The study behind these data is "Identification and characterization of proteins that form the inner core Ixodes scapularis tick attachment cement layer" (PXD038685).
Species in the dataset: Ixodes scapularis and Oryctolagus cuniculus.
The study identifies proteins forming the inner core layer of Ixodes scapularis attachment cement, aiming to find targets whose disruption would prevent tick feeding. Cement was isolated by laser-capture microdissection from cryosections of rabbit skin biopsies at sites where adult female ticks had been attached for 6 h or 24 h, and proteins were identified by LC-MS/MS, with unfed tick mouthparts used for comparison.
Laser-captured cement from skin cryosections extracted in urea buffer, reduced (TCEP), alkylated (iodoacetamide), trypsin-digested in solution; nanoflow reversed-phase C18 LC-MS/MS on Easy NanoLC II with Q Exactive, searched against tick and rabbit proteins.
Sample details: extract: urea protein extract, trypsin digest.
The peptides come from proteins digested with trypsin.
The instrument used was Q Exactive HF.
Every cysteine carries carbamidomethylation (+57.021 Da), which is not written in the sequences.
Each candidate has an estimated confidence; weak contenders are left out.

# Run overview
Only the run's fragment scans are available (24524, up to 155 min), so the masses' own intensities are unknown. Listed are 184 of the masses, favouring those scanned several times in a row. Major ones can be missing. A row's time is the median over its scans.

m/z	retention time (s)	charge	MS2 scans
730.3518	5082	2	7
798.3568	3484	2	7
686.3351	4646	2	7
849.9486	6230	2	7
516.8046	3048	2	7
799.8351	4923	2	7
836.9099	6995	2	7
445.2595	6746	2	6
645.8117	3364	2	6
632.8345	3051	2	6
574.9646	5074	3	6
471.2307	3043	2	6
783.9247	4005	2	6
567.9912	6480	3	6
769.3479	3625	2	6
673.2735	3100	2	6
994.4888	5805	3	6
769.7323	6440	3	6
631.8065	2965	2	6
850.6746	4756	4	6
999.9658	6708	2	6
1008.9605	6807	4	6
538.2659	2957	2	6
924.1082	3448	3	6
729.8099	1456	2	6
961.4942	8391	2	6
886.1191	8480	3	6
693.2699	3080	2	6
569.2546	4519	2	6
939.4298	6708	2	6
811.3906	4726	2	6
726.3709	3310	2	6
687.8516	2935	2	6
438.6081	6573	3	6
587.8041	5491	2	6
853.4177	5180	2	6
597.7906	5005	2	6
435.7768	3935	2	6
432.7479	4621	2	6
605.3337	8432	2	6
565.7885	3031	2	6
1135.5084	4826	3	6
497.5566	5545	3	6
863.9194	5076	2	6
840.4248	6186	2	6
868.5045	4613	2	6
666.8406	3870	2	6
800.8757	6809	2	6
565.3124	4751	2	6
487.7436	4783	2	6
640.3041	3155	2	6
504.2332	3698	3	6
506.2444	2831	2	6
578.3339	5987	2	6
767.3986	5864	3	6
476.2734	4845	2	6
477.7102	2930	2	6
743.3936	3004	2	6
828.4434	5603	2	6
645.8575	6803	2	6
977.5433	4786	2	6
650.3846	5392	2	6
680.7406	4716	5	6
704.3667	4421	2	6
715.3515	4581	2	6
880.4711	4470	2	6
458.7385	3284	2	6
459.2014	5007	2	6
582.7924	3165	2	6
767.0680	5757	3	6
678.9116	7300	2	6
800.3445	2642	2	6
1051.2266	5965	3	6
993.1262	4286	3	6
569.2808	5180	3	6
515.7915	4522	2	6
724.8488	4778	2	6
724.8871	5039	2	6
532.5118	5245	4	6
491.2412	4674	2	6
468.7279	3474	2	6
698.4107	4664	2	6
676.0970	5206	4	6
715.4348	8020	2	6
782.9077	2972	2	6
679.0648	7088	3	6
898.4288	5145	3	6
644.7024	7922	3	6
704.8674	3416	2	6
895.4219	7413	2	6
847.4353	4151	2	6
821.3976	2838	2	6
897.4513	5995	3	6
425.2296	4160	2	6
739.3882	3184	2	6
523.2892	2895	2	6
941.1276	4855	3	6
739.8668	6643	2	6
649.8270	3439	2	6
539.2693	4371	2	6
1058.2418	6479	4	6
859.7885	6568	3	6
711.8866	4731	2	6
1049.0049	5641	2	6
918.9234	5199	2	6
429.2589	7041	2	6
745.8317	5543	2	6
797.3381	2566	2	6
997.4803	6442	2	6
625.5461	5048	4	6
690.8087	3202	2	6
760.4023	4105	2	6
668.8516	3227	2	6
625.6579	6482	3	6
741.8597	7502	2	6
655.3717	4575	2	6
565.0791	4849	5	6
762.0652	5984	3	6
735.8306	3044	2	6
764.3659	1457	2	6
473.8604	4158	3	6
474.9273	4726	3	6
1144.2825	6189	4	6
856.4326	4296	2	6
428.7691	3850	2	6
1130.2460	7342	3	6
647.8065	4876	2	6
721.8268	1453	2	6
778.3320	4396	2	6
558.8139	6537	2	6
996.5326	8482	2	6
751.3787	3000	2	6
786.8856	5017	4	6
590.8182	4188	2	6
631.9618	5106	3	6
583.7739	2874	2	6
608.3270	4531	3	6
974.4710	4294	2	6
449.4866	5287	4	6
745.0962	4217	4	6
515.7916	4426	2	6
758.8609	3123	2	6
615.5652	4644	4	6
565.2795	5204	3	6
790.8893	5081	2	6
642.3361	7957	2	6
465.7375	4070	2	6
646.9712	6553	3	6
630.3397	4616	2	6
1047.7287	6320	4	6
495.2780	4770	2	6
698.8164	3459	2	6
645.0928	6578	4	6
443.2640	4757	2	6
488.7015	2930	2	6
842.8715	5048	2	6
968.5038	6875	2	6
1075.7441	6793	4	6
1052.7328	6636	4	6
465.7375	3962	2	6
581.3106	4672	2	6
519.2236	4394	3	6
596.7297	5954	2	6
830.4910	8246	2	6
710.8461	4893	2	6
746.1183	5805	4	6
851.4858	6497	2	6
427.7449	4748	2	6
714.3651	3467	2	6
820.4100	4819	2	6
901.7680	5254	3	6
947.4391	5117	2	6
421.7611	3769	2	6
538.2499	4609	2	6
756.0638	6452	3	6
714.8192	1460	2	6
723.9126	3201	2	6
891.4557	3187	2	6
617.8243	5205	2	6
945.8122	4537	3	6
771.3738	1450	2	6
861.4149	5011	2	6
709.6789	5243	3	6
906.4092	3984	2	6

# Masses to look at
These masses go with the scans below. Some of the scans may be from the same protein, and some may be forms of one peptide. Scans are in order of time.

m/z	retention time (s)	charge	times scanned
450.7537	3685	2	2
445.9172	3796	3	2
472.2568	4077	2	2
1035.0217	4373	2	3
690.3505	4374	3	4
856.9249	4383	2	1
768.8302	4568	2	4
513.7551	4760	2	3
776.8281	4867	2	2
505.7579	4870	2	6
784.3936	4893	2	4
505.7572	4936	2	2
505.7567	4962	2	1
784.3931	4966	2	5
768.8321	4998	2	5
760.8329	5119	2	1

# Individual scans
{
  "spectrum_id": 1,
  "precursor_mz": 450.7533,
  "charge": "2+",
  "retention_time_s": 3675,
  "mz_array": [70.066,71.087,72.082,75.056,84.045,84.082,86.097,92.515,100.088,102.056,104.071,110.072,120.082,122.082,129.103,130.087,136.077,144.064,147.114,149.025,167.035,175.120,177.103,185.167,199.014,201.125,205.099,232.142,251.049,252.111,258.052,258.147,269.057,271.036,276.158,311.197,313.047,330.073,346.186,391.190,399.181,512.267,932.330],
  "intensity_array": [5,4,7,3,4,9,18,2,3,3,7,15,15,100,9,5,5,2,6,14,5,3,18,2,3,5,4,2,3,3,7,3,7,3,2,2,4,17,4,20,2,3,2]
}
First choice: HNFIIEK (prob. 0.99)
Source protein: Putative vitellogenin-1 (A0A4D5RGV6)
Peak identities:
* 84.045 = imm. E-H2O
* 84.082 = imm. K-NH3
* 86.097 = imm. L/I
* 102.056 = imm. E
* 110.072 = imm. H
* 120.082 = imm. F
* 129.103 = y1-H2O
* 130.087 = y1-NH3
* 147.114 = y1
* 252.111 = b2
* 258.147 = y2-H2O
* 276.158 = y2
* 399.181 = b3
* 512.267 = b4

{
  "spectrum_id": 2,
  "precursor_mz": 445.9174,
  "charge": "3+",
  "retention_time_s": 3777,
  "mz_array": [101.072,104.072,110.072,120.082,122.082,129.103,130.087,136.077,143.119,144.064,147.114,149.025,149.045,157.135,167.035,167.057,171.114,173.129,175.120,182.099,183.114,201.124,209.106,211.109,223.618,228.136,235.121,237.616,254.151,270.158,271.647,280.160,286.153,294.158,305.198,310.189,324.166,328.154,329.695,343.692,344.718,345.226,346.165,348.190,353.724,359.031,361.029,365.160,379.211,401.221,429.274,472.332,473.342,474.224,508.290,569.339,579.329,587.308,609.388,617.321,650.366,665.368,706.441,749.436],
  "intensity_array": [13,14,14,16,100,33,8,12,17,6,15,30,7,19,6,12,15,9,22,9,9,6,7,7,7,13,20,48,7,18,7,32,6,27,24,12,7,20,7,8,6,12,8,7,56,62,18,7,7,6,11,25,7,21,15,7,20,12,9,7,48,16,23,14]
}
First choice: HAHQLVAAYGLR (prob. 0.99)
Source protein: Putative vitellogenin-1 (A0A4D5RGV6)
Peak identities:
* 101.072 = imm. Q
* 110.072 = imm. H
* 136.077 = imm. Y
* 175.120 = y1
* 209.106 = b2
* 237.616 = b4++
* 294.158 = b5++
* 328.154 = b3-H2O
* 343.692 = b6++
* 345.226 = y3
* 346.165 = b3
* 379.211 = b7++
* 474.224 = b4
* 508.290 = y4
* 579.329 = y5
* 587.308 = b5
* 650.366 = y6
* 749.436 = y7

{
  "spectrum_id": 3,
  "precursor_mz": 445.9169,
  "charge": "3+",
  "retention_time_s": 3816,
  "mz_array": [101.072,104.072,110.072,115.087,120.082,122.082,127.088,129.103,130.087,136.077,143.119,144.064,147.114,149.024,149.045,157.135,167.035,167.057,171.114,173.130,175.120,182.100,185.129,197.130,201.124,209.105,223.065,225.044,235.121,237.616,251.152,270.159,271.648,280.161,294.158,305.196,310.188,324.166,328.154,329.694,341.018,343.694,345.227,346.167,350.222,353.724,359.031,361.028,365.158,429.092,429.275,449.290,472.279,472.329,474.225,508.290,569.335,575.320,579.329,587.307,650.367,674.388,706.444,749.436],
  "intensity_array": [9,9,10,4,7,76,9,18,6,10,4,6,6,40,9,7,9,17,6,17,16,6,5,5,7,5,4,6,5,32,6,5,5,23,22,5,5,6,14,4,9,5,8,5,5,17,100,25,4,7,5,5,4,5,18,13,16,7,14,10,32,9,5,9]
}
Same precursor as scan 2. Recurring here: that scan's b5++, b6++, y1, y3, y4, y5, y6 and y7.
First choice: HAHQLVAAYGLR (prob. 0.99)
Source protein: Putative vitellogenin-1 (A0A4D5RGV6)
Peak identities:
* 101.072 = imm. Q
* 110.072 = imm. H
* 136.077 = imm. Y
* 175.120 = y1
* 209.105 = b2
* 237.616 = b4++
* 294.158 = b5++
* 328.154 = b3-H2O
* 343.694 = b6++
* 345.227 = y3
* 346.167 = b3
* 474.225 = b4
* 508.290 = y4
* 579.329 = y5
* 587.307 = b5
* 650.367 = y6
* 749.436 = y7

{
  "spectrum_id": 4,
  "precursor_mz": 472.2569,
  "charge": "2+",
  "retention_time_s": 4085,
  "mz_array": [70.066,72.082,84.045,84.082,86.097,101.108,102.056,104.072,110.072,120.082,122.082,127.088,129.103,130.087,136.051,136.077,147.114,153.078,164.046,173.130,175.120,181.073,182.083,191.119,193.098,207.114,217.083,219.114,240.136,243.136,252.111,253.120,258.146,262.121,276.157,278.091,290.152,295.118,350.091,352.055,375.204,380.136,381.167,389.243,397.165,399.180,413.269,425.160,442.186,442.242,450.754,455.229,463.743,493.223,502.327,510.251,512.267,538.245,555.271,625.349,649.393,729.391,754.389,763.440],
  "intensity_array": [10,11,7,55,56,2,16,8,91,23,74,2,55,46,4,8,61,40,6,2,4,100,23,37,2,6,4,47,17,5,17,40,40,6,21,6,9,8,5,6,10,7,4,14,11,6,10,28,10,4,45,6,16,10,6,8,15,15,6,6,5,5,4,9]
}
Against scan 1, this peptide measures about 43.01 Da heavier. Recurring here: that scan's y1 and y2. Shifted by that mass: scan 1's b2 to 295.118, b3 to 442.186, b4 to 555.271.
First choice: (+43.01)-HNFIIEK (prob. 0.90)
Source protein: Putative vitellogenin-1 (A0A4D5RGV6)
Peak identities:
* 84.045 = imm. E-H2O
* 84.082 = imm. K-NH3
* 86.097 = imm. L/I
* 101.108 = imm. K
* 102.056 = imm. E
* 110.072 = imm. H
* 120.082 = imm. F
* 129.103 = y1-H2O
* 130.087 = y1-NH3
* 147.114 = y1
* 153.078 = a1
* 181.073 = b1
* 243.136 = internal-IE
* 258.146 = y2-H2O
* 262.121 = internal-NF
* 276.157 = y2
* 278.091 = b2-NH3
* 295.118 = b2
* 375.204 = internal-NFI
* 389.243 = y3
* 425.160 = b3-NH3
* 442.186 = b3
* 463.743 = precursor-NH3++
* 502.327 = y4
* 538.245 = b4-NH3
* 555.271 = b4
* 649.393 = y5
* 763.440 = y6

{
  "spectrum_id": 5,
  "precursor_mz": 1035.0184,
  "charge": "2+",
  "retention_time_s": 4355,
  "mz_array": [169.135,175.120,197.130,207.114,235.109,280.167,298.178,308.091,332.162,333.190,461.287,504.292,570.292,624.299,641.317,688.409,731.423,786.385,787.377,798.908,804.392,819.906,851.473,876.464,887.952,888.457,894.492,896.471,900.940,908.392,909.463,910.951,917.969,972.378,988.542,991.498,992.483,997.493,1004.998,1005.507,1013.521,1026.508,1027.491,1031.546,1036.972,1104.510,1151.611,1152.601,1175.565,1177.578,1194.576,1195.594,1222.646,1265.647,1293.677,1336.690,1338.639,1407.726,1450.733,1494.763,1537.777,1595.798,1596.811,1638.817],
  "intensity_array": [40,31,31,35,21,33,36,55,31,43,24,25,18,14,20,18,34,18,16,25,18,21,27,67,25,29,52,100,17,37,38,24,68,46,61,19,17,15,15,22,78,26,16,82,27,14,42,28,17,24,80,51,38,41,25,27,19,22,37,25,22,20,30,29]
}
First choice: SFPVTSNAAYHYNIK(+43.01)GTR (prob. 0.90)
Source protein: Putative vitellogenin-1 (A0A4D5RGV6)
Peak identities:
* 169.135 = internal-PV-CO
* 175.120 = y1
* 197.130 = internal-PV
* 207.114 = a2
* 235.109 = b2
* 280.167 = internal-PVT-H2O
* 298.178 = internal-PVT
* 332.162 = b3
* 333.190 = y3
* 504.292 = y4
* 570.292 = internal-PVTSNA
* 731.423 = y6
* 786.385 = b8-H2O
* 787.377 = b8-NH3
* 804.392 = b8
* 819.906 = y14++
* 876.464 = y7-H2O
* 894.492 = y7
* 909.463 = y16-NH3++
* 917.969 = y16++
* 991.498 = y17++
* 1013.521 = y8-H2O
* 1026.508 = precursor-NH3++
* 1031.546 = y8
* 1175.565 = b11
* 1177.578 = y9-NH3
* 1265.647 = y10
* 1336.690 = y11
* 1338.639 = b12
* 1450.733 = y12
* 1537.777 = y13
* 1638.817 = y14

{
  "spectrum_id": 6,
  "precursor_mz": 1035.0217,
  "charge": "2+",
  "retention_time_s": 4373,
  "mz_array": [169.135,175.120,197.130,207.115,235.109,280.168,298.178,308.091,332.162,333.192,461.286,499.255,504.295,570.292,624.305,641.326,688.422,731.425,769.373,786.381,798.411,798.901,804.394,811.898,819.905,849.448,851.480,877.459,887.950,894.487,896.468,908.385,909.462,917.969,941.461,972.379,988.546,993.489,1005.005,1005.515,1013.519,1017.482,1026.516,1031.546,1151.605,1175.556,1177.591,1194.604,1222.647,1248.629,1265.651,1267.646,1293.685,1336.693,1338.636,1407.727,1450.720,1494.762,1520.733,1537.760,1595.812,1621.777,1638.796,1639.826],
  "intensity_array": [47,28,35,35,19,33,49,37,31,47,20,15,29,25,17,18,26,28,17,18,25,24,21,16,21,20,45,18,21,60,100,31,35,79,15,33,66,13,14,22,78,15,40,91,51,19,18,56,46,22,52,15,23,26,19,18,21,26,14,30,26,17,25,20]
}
The same precursor as scan 5 and at about the same time. Shared peaks include that scan's y8, y10, y11, y12, y13, y14, y14++ and y16++.
First choice: SFPVTSNAAYHYNIK(+43.01)GTR (prob. 0.90)
Source protein: Putative vitellogenin-1 (A0A4D5RGV6)
Peak identities:
* 169.135 = internal-PV-CO
* 175.120 = y1
* 197.130 = internal-PV
* 207.115 = a2
* 235.109 = b2
* 280.168 = internal-PVT-H2O
* 298.178 = internal-PVT
* 332.162 = b3
* 333.192 = y3
* 499.255 = internal-PVTSN
* 504.295 = y4
* 570.292 = internal-PVTSNA
* 731.425 = y6
* 769.373 = y13++
* 786.381 = b8-H2O
* 804.394 = b8
* 819.905 = y14++
* 877.459 = y7-NH3
* 894.487 = y7
* 909.462 = y16-NH3++
* 917.969 = y16++
* 1013.519 = y8-H2O
* 1026.516 = precursor-NH3++
* 1031.546 = y8
* 1175.556 = b11
* 1177.591 = y9-NH3
* 1194.604 = y9
* 1248.629 = y10-NH3
* 1265.651 = y10
* 1336.693 = y11
* 1338.636 = b12
* 1450.720 = y12
* 1520.733 = y13-NH3
* 1537.760 = y13
* 1621.777 = y14-NH3
* 1638.796 = y14

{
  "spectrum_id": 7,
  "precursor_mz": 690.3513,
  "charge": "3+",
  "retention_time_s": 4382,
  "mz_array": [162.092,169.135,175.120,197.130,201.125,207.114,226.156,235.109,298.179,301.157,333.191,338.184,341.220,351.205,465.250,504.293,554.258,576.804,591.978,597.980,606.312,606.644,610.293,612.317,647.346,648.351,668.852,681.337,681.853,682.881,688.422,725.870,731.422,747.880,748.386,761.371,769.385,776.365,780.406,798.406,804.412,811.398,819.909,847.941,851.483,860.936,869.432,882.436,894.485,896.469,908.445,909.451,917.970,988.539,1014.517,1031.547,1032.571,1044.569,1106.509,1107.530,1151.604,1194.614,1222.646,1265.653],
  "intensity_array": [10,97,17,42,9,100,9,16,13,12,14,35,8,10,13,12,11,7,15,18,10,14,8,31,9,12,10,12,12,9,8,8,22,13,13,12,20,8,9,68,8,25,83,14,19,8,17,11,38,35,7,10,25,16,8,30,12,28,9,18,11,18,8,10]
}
The same neutral mass as scan 6, in a different charge state and at about the same time. The peaks in common include that scan's y6, y7, y8, y9, y10, y13++, y14++ and y16++.
First choice: SFPVTSNAAYHYNIK(+43.01)GTR (prob. 0.90)
Source protein: Putative vitellogenin-1 (A0A4D5RGV6)
Peak identities:
* 175.120 = y1
* 207.114 = a2
* 235.109 = b2
* 298.179 = internal-PVT
* 333.191 = y3
* 504.293 = y4
* 612.317 = y16+++
* 668.852 = y11++
* 725.870 = y12++
* 731.422 = y6
* 769.385 = y13++
* 811.398 = y14-NH3++
* 819.909 = y14++
* 860.936 = y15-NH3++
* 894.485 = y7
* 909.451 = y16-NH3++
* 917.970 = y16++
* 1014.517 = y8-NH3
* 1031.547 = y8
* 1194.614 = y9
* 1265.653 = y10

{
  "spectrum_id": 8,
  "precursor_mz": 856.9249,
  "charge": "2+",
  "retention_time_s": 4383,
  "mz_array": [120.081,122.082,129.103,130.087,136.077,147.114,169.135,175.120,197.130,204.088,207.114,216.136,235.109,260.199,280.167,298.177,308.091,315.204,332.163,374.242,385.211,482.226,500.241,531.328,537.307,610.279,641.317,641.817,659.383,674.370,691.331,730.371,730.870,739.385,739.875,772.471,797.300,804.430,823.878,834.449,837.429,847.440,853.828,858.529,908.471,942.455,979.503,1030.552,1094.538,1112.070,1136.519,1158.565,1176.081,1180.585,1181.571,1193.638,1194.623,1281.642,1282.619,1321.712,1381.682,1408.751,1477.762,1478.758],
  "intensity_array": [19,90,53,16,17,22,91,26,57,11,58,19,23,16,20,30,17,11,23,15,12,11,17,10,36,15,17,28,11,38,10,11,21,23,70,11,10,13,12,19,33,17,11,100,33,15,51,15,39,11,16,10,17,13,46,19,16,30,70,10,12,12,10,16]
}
Relative to scan 5, this peptide measures about 356.19 Da lighter. Recurring here: that scan's b2 and b3. Moved by the same mass, divided by the ion's charge: that scan's y12 to 1094.538 (y9 here), y13 to 1181.571 (y10 here), y14 to 1282.619 (y11 here), y14++ to 641.817 (y11++ here), y16++ to 739.875 (y13++ here).
First choice: SFPVTSN(+0.98)AAYHYNIK (prob. 0.99)
Source protein: Putative vitellogenin-1 (A0A4D5RGV6)
Peak identities:
* 120.081 = imm. F
* 129.103 = y1-H2O
* 130.087 = y1-NH3
* 136.077 = imm. Y
* 147.114 = y1
* 169.135 = internal-PV-CO
* 197.130 = internal-PV
* 207.114 = a2
* 235.109 = b2
* 260.199 = y2
* 280.167 = internal-PVT-H2O
* 298.177 = internal-PVT
* 332.163 = b3
* 374.242 = y3
* 385.211 = internal-PVTS
* 500.241 = internal-PVTSN(+0.98)
* 537.307 = y4
* 641.817 = y11++
* 674.370 = y5
* 730.870 = y13-H2O++
* 739.875 = y13++
* 837.429 = y6
* 908.471 = y7
* 979.503 = y8
* 1094.538 = y9
* 1181.571 = y10
* 1282.619 = y11
* 1381.682 = y12
* 1478.758 = y13

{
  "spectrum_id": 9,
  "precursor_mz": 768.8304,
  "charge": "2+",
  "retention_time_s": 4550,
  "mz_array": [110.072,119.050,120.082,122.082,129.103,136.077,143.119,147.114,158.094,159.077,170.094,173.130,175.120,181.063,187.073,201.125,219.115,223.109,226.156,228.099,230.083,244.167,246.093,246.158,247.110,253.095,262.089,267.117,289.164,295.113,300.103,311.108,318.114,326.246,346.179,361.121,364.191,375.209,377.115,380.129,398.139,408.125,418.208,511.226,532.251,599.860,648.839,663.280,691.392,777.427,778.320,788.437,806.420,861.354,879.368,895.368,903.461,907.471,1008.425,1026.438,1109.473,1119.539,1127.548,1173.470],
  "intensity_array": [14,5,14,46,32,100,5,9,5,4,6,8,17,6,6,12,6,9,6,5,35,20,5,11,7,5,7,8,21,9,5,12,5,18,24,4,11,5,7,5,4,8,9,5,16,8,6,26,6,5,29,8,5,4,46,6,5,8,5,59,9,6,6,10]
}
First choice: LSYM(+15.99)FTDMNEGGR (prob. 0.99)
Source protein: Putative vitellogenin-1 (A0A4D5RGV6)
Peak identities:
* 120.082 = imm. F
* 136.077 = imm. Y
* 158.094 = y1-NH3
* 173.130 = a2
* 175.120 = y1
* 201.125 = b2
* 246.093 = internal-MN
* 267.117 = internal-M(+15.99)F-CO
* 289.164 = y3
* 295.113 = internal-M(+15.99)F
* 311.108 = internal-YM(+15.99)
* 346.179 = b3-H2O
* 361.121 = internal-DMN
* 364.191 = b3
* 380.129 = internal-SYM(+15.99)-H2O
* 398.139 = internal-SYM(+15.99)
* 418.208 = y4
* 511.226 = b4
* 532.251 = y5
* 778.320 = y7
* 861.354 = y8-H2O
* 879.368 = y8
* 1008.425 = y9-H2O
* 1026.438 = y9
* 1109.473 = y10-CH4SO
* 1173.470 = y10
Probably mixed in: EGMVSEDGSGLLDAR [z=2] - b2 187.073, y2 246.158, b3 318.114, y8 788.437, y9 903.461, y11 1119.539

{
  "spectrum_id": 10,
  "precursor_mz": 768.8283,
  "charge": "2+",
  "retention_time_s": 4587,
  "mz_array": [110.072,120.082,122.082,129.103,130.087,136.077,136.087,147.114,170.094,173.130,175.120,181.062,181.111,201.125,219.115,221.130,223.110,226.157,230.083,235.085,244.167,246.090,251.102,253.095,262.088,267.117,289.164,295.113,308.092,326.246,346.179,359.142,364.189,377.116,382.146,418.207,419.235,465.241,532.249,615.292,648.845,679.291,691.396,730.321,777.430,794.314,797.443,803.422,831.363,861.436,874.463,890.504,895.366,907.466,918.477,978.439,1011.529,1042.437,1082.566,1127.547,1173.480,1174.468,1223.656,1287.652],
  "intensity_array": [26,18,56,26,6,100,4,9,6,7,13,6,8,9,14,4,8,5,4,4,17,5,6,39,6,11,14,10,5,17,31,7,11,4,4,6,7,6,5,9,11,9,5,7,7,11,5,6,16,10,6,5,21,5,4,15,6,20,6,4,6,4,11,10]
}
Same precursor as scan 9. A modification may sit on another residue here, which would move the fragments between the two sites. The peaks in common include scan 9's b2, b3, y1, y3, y4, y5 and y10.
First choice: LSYMFTDM(+15.99)NEGGR (prob. 0.90)
Source protein: Putative vitellogenin-1 (A0A4D5RGV6)
Peak identities:
* 120.082 = imm. F
* 136.077 = imm. Y
* 173.130 = a2
* 175.120 = y1
* 201.125 = b2
* 289.164 = y3
* 346.179 = b3-H2O
* 364.189 = b3
* 377.116 = internal-DM(+15.99)N
* 382.146 = internal-SYM
* 418.207 = y4
* 532.249 = y5
* 615.292 = y6-CH4SO
* 679.291 = y6
* 730.321 = y7-CH4SO
* 794.314 = y7
* 831.363 = y8-CH4SO
* 895.366 = y8
* 978.439 = y9-CH4SO
* 1042.437 = y9
* 1173.480 = y10

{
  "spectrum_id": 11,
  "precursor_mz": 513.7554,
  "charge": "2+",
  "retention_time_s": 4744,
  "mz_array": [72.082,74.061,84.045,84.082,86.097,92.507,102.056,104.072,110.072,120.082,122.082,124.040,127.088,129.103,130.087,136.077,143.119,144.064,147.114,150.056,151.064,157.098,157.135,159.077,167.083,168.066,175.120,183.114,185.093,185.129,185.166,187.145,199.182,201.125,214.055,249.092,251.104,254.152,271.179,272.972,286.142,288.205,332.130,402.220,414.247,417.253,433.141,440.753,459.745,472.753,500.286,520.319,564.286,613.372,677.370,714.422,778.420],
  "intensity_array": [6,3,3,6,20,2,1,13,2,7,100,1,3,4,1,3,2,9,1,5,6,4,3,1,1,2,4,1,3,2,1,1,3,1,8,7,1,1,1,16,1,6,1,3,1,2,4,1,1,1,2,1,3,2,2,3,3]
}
First choice: TM(+15.99)TLM(+15.99)EIR (prob. 0.99)
Source protein: Putative vitellogenin-1 (A0A4D5RGV6)
Peak identities:
* 74.061 = a1
* 84.045 = imm. E-H2O
* 86.097 = imm. L/I
* 102.056 = imm. E
* 175.120 = y1
* 185.093 = b2-CH4SO
* 249.092 = b2
* 271.179 = y2-NH3
* 286.142 = b3-CH4SO
* 288.205 = y2
* 332.130 = b3-H2O
* 417.253 = y3
* 500.286 = y4-CH4SO
* 564.286 = y4
* 613.372 = y5-CH4SO
* 677.370 = y5
* 714.422 = y6-CH4SO
* 778.420 = y6

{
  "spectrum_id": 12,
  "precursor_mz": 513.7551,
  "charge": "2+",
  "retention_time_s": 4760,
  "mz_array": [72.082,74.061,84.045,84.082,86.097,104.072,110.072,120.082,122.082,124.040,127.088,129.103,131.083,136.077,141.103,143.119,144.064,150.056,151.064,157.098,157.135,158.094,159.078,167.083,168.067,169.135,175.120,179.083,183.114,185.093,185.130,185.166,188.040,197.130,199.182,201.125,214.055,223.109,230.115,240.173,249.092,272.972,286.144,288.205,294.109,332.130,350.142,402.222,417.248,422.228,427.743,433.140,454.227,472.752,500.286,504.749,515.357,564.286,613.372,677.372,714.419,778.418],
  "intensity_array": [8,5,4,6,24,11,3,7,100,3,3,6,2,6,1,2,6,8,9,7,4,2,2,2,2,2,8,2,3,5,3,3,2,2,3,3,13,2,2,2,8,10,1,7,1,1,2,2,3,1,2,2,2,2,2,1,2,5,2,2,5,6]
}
Same precursor as scan 11 and at about the same time. Recurring here: that scan's b2, y1, y2, y3, y4, y5 and y6.
First choice: TM(+15.99)TLM(+15.99)EIR (prob. 0.99)
Source protein: Putative vitellogenin-1 (A0A4D5RGV6)
Peak identities:
* 74.061 = a1
* 84.045 = imm. E-H2O
* 86.097 = imm. L/I
* 158.094 = y1-NH3
* 175.120 = y1
* 185.093 = b2-CH4SO
* 249.092 = b2
* 286.144 = b3-CH4SO
* 288.205 = y2
* 332.130 = b3-H2O
* 350.142 = b3
* 417.248 = y3
* 454.227 = y7-H2O++
* 500.286 = y4-CH4SO
* 504.749 = precursor-H2O++
* 564.286 = y4
* 613.372 = y5-CH4SO
* 677.372 = y5
* 714.419 = y6-CH4SO
* 778.418 = y6

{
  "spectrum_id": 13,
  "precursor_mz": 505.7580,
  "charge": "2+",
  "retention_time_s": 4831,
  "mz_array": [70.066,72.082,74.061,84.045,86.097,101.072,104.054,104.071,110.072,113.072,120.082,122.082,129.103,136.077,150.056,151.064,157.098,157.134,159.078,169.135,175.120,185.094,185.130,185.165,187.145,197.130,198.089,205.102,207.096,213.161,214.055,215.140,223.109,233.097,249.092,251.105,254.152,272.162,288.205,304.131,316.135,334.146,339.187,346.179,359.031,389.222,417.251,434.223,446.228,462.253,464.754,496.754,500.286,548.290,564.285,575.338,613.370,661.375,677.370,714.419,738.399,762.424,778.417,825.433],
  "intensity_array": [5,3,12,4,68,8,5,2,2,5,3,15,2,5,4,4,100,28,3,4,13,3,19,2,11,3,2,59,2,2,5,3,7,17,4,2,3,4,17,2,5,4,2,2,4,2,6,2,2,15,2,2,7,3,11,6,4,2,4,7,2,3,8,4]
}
Relative to scan 12, this peptide measures about 15.99 Da lighter. Recurring here: scan 12's y1, y2, y3, y4, y5 and y6. Moved by the same mass: that scan's b2 to 233.097, b3 to 334.146.
First choice: TMTLM(+15.99)EIR (prob. 0.99)
Source protein: Putative vitellogenin-1 (A0A4D5RGV6)
Peak identities:
* 74.061 = a1
* 84.045 = imm. E-H2O
* 86.097 = imm. L/I
* 104.054 = imm. M
* 175.120 = y1
* 187.145 = internal-TL-CO
* 197.130 = internal-TL-H2O
* 205.102 = a2
* 215.140 = internal-TL
* 233.097 = b2
* 288.205 = y2
* 316.135 = b3-H2O
* 334.146 = b3
* 339.187 = y5++
* 346.179 = internal-MTL
* 417.251 = y3
* 446.228 = y7-H2O++
* 496.754 = precursor-H2O++
* 500.286 = y4-CH4SO
* 564.285 = y4
* 613.370 = y5-CH4SO
* 677.370 = y5
* 714.419 = y6-CH4SO
* 778.417 = y6
Probably mixed in: IASYLGVMR [z=2] - b2 185.130, b3 272.162, y4 462.253, y5 575.338, y6 738.399, y7 825.433

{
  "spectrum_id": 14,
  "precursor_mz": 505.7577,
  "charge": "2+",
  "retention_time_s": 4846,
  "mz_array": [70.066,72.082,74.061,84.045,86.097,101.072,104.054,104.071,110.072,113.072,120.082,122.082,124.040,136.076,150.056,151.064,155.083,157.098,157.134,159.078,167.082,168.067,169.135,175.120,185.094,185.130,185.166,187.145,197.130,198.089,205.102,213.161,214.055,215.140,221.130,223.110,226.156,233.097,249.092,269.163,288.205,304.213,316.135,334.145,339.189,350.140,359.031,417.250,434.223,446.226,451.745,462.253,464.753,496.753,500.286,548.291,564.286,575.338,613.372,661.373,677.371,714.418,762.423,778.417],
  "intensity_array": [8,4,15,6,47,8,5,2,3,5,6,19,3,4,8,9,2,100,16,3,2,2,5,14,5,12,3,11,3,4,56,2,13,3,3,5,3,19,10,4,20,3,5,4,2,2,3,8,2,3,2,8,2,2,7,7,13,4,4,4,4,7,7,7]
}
Same precursor as scan 13 and at about the same time. Recurring here: scan 13's b3, y1, y2, y3, y4, y5, y5++ and y6.
First choice: TMTLM(+15.99)EIR (prob. 0.99)
Source protein: Putative vitellogenin-1 (A0A4D5RGV6)
Peak identities:
* 74.061 = a1
* 84.045 = imm. E-H2O
* 86.097 = imm. L/I
* 104.054 = imm. M
* 175.120 = y1
* 205.102 = a2
* 233.097 = b2
* 288.205 = y2
* 316.135 = b3-H2O
* 334.145 = b3
* 339.189 = y5++
* 417.250 = y3
* 446.226 = y7-H2O++
* 496.753 = precursor-H2O++
* 500.286 = y4-CH4SO
* 564.286 = y4
* 613.372 = y5-CH4SO
* 677.371 = y5
* 714.418 = y6-CH4SO
* 778.417 = y6

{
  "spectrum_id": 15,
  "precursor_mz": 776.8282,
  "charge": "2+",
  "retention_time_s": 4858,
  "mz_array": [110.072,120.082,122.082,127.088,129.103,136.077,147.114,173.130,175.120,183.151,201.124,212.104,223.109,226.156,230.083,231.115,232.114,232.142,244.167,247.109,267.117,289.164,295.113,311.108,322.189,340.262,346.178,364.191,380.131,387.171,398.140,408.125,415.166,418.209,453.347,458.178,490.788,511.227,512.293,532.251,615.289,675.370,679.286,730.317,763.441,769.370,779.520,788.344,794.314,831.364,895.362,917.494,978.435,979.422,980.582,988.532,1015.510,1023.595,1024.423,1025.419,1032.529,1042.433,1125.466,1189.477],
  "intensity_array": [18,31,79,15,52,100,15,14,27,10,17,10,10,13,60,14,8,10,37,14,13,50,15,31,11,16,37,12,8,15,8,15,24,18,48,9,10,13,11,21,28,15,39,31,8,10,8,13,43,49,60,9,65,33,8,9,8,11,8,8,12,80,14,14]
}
Against scan 9, this peptide measures about 16.00 Da heavier. Shared peaks include that scan's b2, b3, b4, y1, y3, y4 and y5. Moved by the same mass: scan 9's y7 to 794.314, y8 to 895.362, y9 to 1042.433, y10 to 1189.477.
First choice: LSYM(+15.99)FTDM(+15.99)NEGGR (prob. 0.99)
Source protein: Putative vitellogenin-1 (A0A4D5RGV6)
Peak identities:
* 120.082 = imm. F
* 136.077 = imm. Y
* 173.130 = a2
* 175.120 = y1
* 201.124 = b2
* 232.142 = y2
* 289.164 = y3
* 346.178 = b3-H2O
* 364.191 = b3
* 380.131 = internal-SYM(+15.99)-H2O
* 398.140 = internal-SYM(+15.99)
* 418.209 = y4
* 458.178 = internal-YM(+15.99)F
* 511.227 = b4
* 532.251 = y5
* 615.289 = y6-CH4SO
* 679.286 = y6
* 730.317 = y7-CH4SO
* 794.314 = y7
* 831.364 = y8-CH4SO
* 895.362 = y8
* 978.435 = y9-CH4SO
* 1024.423 = y9-H2O
* 1025.419 = y9-H2O isotope
* 1042.433 = y9
* 1125.466 = y10-CH4SO
* 1189.477 = y10

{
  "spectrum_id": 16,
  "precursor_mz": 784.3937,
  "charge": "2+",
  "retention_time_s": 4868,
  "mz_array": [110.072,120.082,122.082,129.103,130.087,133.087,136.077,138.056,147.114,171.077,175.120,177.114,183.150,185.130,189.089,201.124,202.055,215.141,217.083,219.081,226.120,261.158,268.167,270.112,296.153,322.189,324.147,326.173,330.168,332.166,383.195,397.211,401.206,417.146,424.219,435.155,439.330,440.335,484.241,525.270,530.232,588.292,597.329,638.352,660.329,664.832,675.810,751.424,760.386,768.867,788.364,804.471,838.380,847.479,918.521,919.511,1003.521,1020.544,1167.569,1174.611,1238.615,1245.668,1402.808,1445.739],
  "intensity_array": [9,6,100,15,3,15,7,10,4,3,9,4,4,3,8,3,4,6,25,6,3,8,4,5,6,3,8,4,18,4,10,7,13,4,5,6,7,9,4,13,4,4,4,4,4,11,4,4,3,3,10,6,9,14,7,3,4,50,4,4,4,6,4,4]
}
First choice: SDITMPGDIITYNK (prob. 0.99)
Source protein: Putative vitellogenin-1 (A0A4D5RGV6)
Peak identities:
* 129.103 = y1-H2O
* 130.087 = y1-NH3
* 136.077 = imm. Y
* 147.114 = y1
* 261.158 = y2
* 424.219 = y3
* 525.270 = y4
* 530.232 = b5-H2O
* 638.352 = y5
* 1003.521 = y9-NH3
* 1020.544 = y9

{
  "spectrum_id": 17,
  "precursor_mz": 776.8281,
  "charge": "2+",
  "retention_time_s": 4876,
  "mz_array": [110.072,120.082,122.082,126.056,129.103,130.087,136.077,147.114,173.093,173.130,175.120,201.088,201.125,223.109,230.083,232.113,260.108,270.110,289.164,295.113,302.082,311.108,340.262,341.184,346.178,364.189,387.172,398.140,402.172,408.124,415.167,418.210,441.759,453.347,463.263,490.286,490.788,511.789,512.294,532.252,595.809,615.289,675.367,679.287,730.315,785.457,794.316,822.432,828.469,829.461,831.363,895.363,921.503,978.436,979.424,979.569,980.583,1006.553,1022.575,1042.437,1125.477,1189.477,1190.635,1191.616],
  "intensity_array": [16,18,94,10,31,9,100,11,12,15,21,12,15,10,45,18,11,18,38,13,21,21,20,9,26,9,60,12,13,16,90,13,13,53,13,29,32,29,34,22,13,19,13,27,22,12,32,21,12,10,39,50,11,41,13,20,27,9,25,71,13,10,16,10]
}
The same precursor as scan 15 and at about the same time. Shared peaks include scan 15's y3, y4, y5, y6, y7, y8, y9 and y10.
First choice: LSYM(+15.99)FTDM(+15.99)NEGGR (prob. 0.99)
Source protein: Putative vitellogenin-1 (A0A4D5RGV6)
Peak identities:
* 120.082 = imm. F
* 136.077 = imm. Y
* 173.130 = a2
* 175.120 = y1
* 201.125 = b2
* 289.164 = y3
* 346.178 = b3-H2O
* 364.189 = b3
* 398.140 = internal-SYM(+15.99)
* 418.210 = y4
* 532.252 = y5
* 615.289 = y6-CH4SO
* 679.287 = y6
* 730.315 = y7-CH4SO
* 794.316 = y7
* 831.363 = y8-CH4SO
* 895.363 = y8
* 978.436 = y9-CH4SO
* 1042.437 = y9
* 1125.477 = y10-CH4SO
* 1189.477 = y10

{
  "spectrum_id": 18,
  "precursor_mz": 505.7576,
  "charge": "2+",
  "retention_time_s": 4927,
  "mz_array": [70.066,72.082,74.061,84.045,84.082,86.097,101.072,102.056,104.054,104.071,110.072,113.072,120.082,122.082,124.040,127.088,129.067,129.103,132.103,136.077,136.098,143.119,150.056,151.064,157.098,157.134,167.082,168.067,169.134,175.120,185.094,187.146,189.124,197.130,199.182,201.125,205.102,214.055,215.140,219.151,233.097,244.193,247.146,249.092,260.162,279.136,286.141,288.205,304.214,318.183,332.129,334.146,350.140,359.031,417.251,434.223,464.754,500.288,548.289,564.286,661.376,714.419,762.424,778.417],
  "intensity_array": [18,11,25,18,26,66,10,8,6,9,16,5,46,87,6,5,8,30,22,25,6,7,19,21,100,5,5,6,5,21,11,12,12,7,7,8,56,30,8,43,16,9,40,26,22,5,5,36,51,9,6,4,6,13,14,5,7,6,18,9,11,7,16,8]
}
Same precursor as scan 14. A modification may sit on another residue here, which would move the fragments between the two sites. The peaks in common include scan 14's y1, y2 and y3.
First choice: TM(+15.99)TLMEIR (prob. 0.99)
Source protein: Putative vitellogenin-1 (A0A4D5RGV6)
Peak identities:
* 74.061 = a1
* 84.045 = imm. E-H2O
* 86.097 = imm. L/I
* 102.056 = imm. E
* 104.054 = imm. M
* 175.120 = y1
* 185.094 = b2-CH4SO
* 249.092 = b2
* 286.141 = b3-CH4SO
* 288.205 = y2
* 332.129 = b3-H2O
* 350.140 = b3
* 417.251 = y3
* 548.289 = y4
* 661.376 = y5
* 762.424 = y6

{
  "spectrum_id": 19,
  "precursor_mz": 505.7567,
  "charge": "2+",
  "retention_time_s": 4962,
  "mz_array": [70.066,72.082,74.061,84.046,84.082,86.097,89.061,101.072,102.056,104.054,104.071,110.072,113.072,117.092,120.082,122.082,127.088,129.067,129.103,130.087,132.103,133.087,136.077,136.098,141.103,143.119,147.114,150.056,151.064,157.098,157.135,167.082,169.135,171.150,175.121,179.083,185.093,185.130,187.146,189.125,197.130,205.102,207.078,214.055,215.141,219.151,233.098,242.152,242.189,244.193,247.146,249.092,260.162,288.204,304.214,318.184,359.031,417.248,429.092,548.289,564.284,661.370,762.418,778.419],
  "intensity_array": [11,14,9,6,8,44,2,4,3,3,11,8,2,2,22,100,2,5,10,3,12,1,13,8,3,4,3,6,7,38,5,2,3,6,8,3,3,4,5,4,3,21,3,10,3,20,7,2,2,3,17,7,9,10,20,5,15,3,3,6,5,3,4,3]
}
Same precursor as scan 18. Recurring here: that scan's b2, y1, y2, y3, y4, y5 and y6.
First choice: TM(+15.99)TLMEIR (prob. 0.85) / TMTLM(+15.99)EIR (prob. 0.10)
Source protein: Putative vitellogenin-1 (A0A4D5RGV6)
Peak identities under the best match:
* 74.061 = a1
* 84.046 = imm. E-H2O
* 86.097 = imm. L/I
* 102.056 = imm. E
* 104.054 = imm. M
* 175.121 = y1
* 185.093 = b2-CH4SO
* 249.092 = b2
* 288.204 = y2
* 417.248 = y3
* 548.289 = y4
* 661.370 = y5
* 762.418 = y6

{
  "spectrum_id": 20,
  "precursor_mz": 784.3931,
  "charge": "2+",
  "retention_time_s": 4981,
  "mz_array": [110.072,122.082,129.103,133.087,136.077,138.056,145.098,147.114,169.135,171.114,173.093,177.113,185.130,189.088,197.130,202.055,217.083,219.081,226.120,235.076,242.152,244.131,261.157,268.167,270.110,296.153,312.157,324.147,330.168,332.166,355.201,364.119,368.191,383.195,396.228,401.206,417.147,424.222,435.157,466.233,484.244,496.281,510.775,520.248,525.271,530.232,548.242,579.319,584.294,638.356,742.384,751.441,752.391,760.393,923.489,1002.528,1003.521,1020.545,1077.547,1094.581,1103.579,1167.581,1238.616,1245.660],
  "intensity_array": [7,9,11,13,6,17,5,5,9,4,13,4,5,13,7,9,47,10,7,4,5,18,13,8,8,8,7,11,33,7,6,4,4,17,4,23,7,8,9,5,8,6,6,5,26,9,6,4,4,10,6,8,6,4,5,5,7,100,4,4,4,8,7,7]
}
The same precursor as scan 16, but 2 min later. The peaks in common include that scan's y1, y2, y3, y4, y5 and y9.
First choice: SDITMPGDIITYNK (prob. 0.99)
Source protein: Putative vitellogenin-1 (A0A4D5RGV6)
Peak identities:
* 129.103 = y1-H2O
* 136.077 = imm. Y
* 147.114 = y1
* 244.131 = y2-NH3
* 261.157 = y2
* 270.110 = internal-PGD
* 312.157 = internal-DIT-H2O
* 330.168 = internal-DIT
* 383.195 = internal-PGDI
* 424.222 = y3
* 496.281 = internal-PGDII
* 510.775 = y9++
* 520.248 = a5
* 525.271 = y4
* 530.232 = b5-H2O
* 548.242 = b5
* 638.356 = y5
* 751.441 = y6
* 923.489 = y8
* 1002.528 = y9-H2O
* 1003.521 = y9-NH3
* 1020.545 = y9

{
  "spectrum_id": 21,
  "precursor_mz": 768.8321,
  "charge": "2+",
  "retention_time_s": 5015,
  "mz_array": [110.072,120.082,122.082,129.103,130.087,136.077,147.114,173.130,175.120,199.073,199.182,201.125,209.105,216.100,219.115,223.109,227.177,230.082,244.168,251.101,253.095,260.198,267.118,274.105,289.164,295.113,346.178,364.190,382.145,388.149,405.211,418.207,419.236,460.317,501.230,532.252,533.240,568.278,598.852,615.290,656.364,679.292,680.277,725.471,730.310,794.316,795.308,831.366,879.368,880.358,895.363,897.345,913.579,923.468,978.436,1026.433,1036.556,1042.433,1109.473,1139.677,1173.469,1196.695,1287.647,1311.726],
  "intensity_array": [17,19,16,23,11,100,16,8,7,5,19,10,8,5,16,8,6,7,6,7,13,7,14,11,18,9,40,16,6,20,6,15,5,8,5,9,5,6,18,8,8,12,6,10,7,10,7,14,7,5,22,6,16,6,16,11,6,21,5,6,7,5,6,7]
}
Same precursor as scan 9, but 8 min later. A modification may sit on another residue here, which would move the fragments between the two sites. The peaks in common include scan 9's b2, b3, y1, y3, y4, y5 and y10.
First choice: LSYMFTDM(+15.99)NEGGR (prob. 0.99)
Source protein: Putative vitellogenin-1 (A0A4D5RGV6)
Peak identities:
* 120.082 = imm. F
* 136.077 = imm. Y
* 173.130 = a2
* 175.120 = y1
* 201.125 = b2
* 267.118 = internal-YM-CO
* 289.164 = y3
* 295.113 = internal-YM
* 346.178 = b3-H2O
* 364.190 = b3
* 382.145 = internal-SYM
* 418.207 = y4
* 532.252 = y5
* 615.290 = y6-CH4SO
* 679.292 = y6
* 794.316 = y7
* 831.366 = y8-CH4SO
* 895.363 = y8
* 978.436 = y9-CH4SO
* 1042.433 = y9
* 1109.473 = y10-CH4SO
* 1173.469 = y10

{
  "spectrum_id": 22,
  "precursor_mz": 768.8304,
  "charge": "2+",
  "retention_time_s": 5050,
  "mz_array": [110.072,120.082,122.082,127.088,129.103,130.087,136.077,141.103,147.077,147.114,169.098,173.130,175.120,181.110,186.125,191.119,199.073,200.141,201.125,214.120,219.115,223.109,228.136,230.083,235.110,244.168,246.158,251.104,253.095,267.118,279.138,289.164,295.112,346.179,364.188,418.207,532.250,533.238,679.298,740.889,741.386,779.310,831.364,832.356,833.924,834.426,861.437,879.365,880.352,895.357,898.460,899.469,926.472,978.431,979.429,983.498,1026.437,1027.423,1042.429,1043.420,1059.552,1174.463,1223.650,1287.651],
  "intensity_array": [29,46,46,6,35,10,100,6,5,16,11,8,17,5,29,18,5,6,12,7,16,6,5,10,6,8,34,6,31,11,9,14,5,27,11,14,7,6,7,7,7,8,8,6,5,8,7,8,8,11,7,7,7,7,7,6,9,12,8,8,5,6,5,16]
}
Same precursor as scan 9, but 8 min later. A modification may sit on another residue here, which would move the fragments between the two sites. The peaks in common include scan 9's b2, b3, y1, y3, y4 and y5.
First choice: LSYMFTDM(+15.99)NEGGR (prob. 0.55) / LSYM(+15.99)FTDMNEGGR (prob. 0.40)
Source protein: Putative vitellogenin-1 (A0A4D5RGV6)
Peak identities under the best match:
* 120.082 = imm. F
* 136.077 = imm. Y
* 173.130 = a2
* 175.120 = y1
* 201.125 = b2
* 289.164 = y3
* 346.179 = b3-H2O
* 364.188 = b3
* 418.207 = y4
* 532.250 = y5
* 831.364 = y8-CH4SO
* 895.357 = y8
* 978.431 = y9-CH4SO
* 979.429 = y9-CH4SO isotope
* 1042.429 = y9

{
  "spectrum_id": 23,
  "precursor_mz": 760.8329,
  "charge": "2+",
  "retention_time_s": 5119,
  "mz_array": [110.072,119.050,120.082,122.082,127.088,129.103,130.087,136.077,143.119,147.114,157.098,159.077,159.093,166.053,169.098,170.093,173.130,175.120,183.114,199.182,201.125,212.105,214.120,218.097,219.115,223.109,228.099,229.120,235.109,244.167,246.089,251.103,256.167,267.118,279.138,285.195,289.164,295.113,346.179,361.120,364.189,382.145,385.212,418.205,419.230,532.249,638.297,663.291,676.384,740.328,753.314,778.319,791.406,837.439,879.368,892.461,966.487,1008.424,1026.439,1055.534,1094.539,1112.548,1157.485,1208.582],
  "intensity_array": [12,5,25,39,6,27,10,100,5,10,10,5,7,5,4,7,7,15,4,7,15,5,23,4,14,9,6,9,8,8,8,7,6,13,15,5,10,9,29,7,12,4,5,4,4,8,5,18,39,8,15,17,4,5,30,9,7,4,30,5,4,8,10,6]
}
Against scan 10, the neutral mass is about 15.99 Da lighter. Recurring here: scan 10's b2, b3, y1, y3, y4 and y5. Moved by the same mass: scan 10's y6 to 663.291, y7 to 778.319, y8 to 879.368, y9 to 1026.439, y10 to 1157.485.
First choice: LSYMFTDMNEGGR (prob. 0.99)
Source protein: Putative vitellogenin-1 (A0A4D5RGV6)
Peak identities:
* 120.082 = imm. F
* 136.077 = imm. Y
* 173.130 = a2
* 175.120 = y1
* 183.114 = b2-H2O
* 201.125 = b2
* 223.109 = internal-SY-CO
* 251.103 = internal-SY
* 267.118 = internal-YM-CO
* 289.164 = y3
* 295.113 = internal-YM
* 346.179 = b3-H2O
* 361.120 = internal-DMN
* 364.189 = b3
* 382.145 = internal-SYM
* 418.205 = y4
* 532.249 = y5
* 663.291 = y6
* 778.319 = y7
* 879.368 = y8
* 1008.424 = y9-H2O
* 1026.439 = y9
* 1157.485 = y10

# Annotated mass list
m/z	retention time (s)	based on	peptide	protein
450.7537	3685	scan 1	HNFIIEK	Putative vitellogenin-1 (A0A4D5RGV6)
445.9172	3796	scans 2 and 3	HAHQLVAAYGLR	Putative vitellogenin-1 (A0A4D5RGV6)
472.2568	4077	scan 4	(+43.01)-HNFIIEK	Putative vitellogenin-1 (A0A4D5RGV6)
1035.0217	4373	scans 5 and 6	SFPVTSNAAYHYNIK(+43.01)GTR	Putative vitellogenin-1 (A0A4D5RGV6)
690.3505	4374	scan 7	SFPVTSNAAYHYNIK(+43.01)GTR	Putative vitellogenin-1 (A0A4D5RGV6)
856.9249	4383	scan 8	SFPVTSN(+0.98)AAYHYNIK	Putative vitellogenin-1 (A0A4D5RGV6)
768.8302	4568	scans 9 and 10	LSYM(+15.99)FTDMNEGGR	Putative vitellogenin-1 (A0A4D5RGV6)
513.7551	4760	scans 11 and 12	TM(+15.99)TLM(+15.99)EIR	Putative vitellogenin-1 (A0A4D5RGV6)
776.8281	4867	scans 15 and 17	LSYM(+15.99)FTDM(+15.99)NEGGR	Putative vitellogenin-1 (A0A4D5RGV6)
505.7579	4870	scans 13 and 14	TMTLM(+15.99)EIR	Putative vitellogenin-1 (A0A4D5RGV6)
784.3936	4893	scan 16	SDITMPGDIITYNK	Putative vitellogenin-1 (A0A4D5RGV6)
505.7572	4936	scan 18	TM(+15.99)TLMEIR	Putative vitellogenin-1 (A0A4D5RGV6)
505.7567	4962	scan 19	TM(+15.99)TLMEIR (site uncertain)	Putative vitellogenin-1 (A0A4D5RGV6)
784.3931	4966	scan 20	SDITMPGDIITYNK	Putative vitellogenin-1 (A0A4D5RGV6)
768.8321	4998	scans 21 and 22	LSYMFTDM(+15.99)NEGGR	Putative vitellogenin-1 (A0A4D5RGV6)
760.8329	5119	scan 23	LSYMFTDMNEGGR	Putative vitellogenin-1 (A0A4D5RGV6)

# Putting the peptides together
- Scans 1, 2, 3, 4, 5, 6, 7, 8, 9, 10, 11, 12, 13, 14, 15, 16, 17, 18, 19, 20, 21, 22 and 23: 7 peptides of Putative vitellogenin-1 (A0A4D5RGV6). These scans cover residues 240-264, 290-297, 301-327 and 333-344 of its 1693 residues.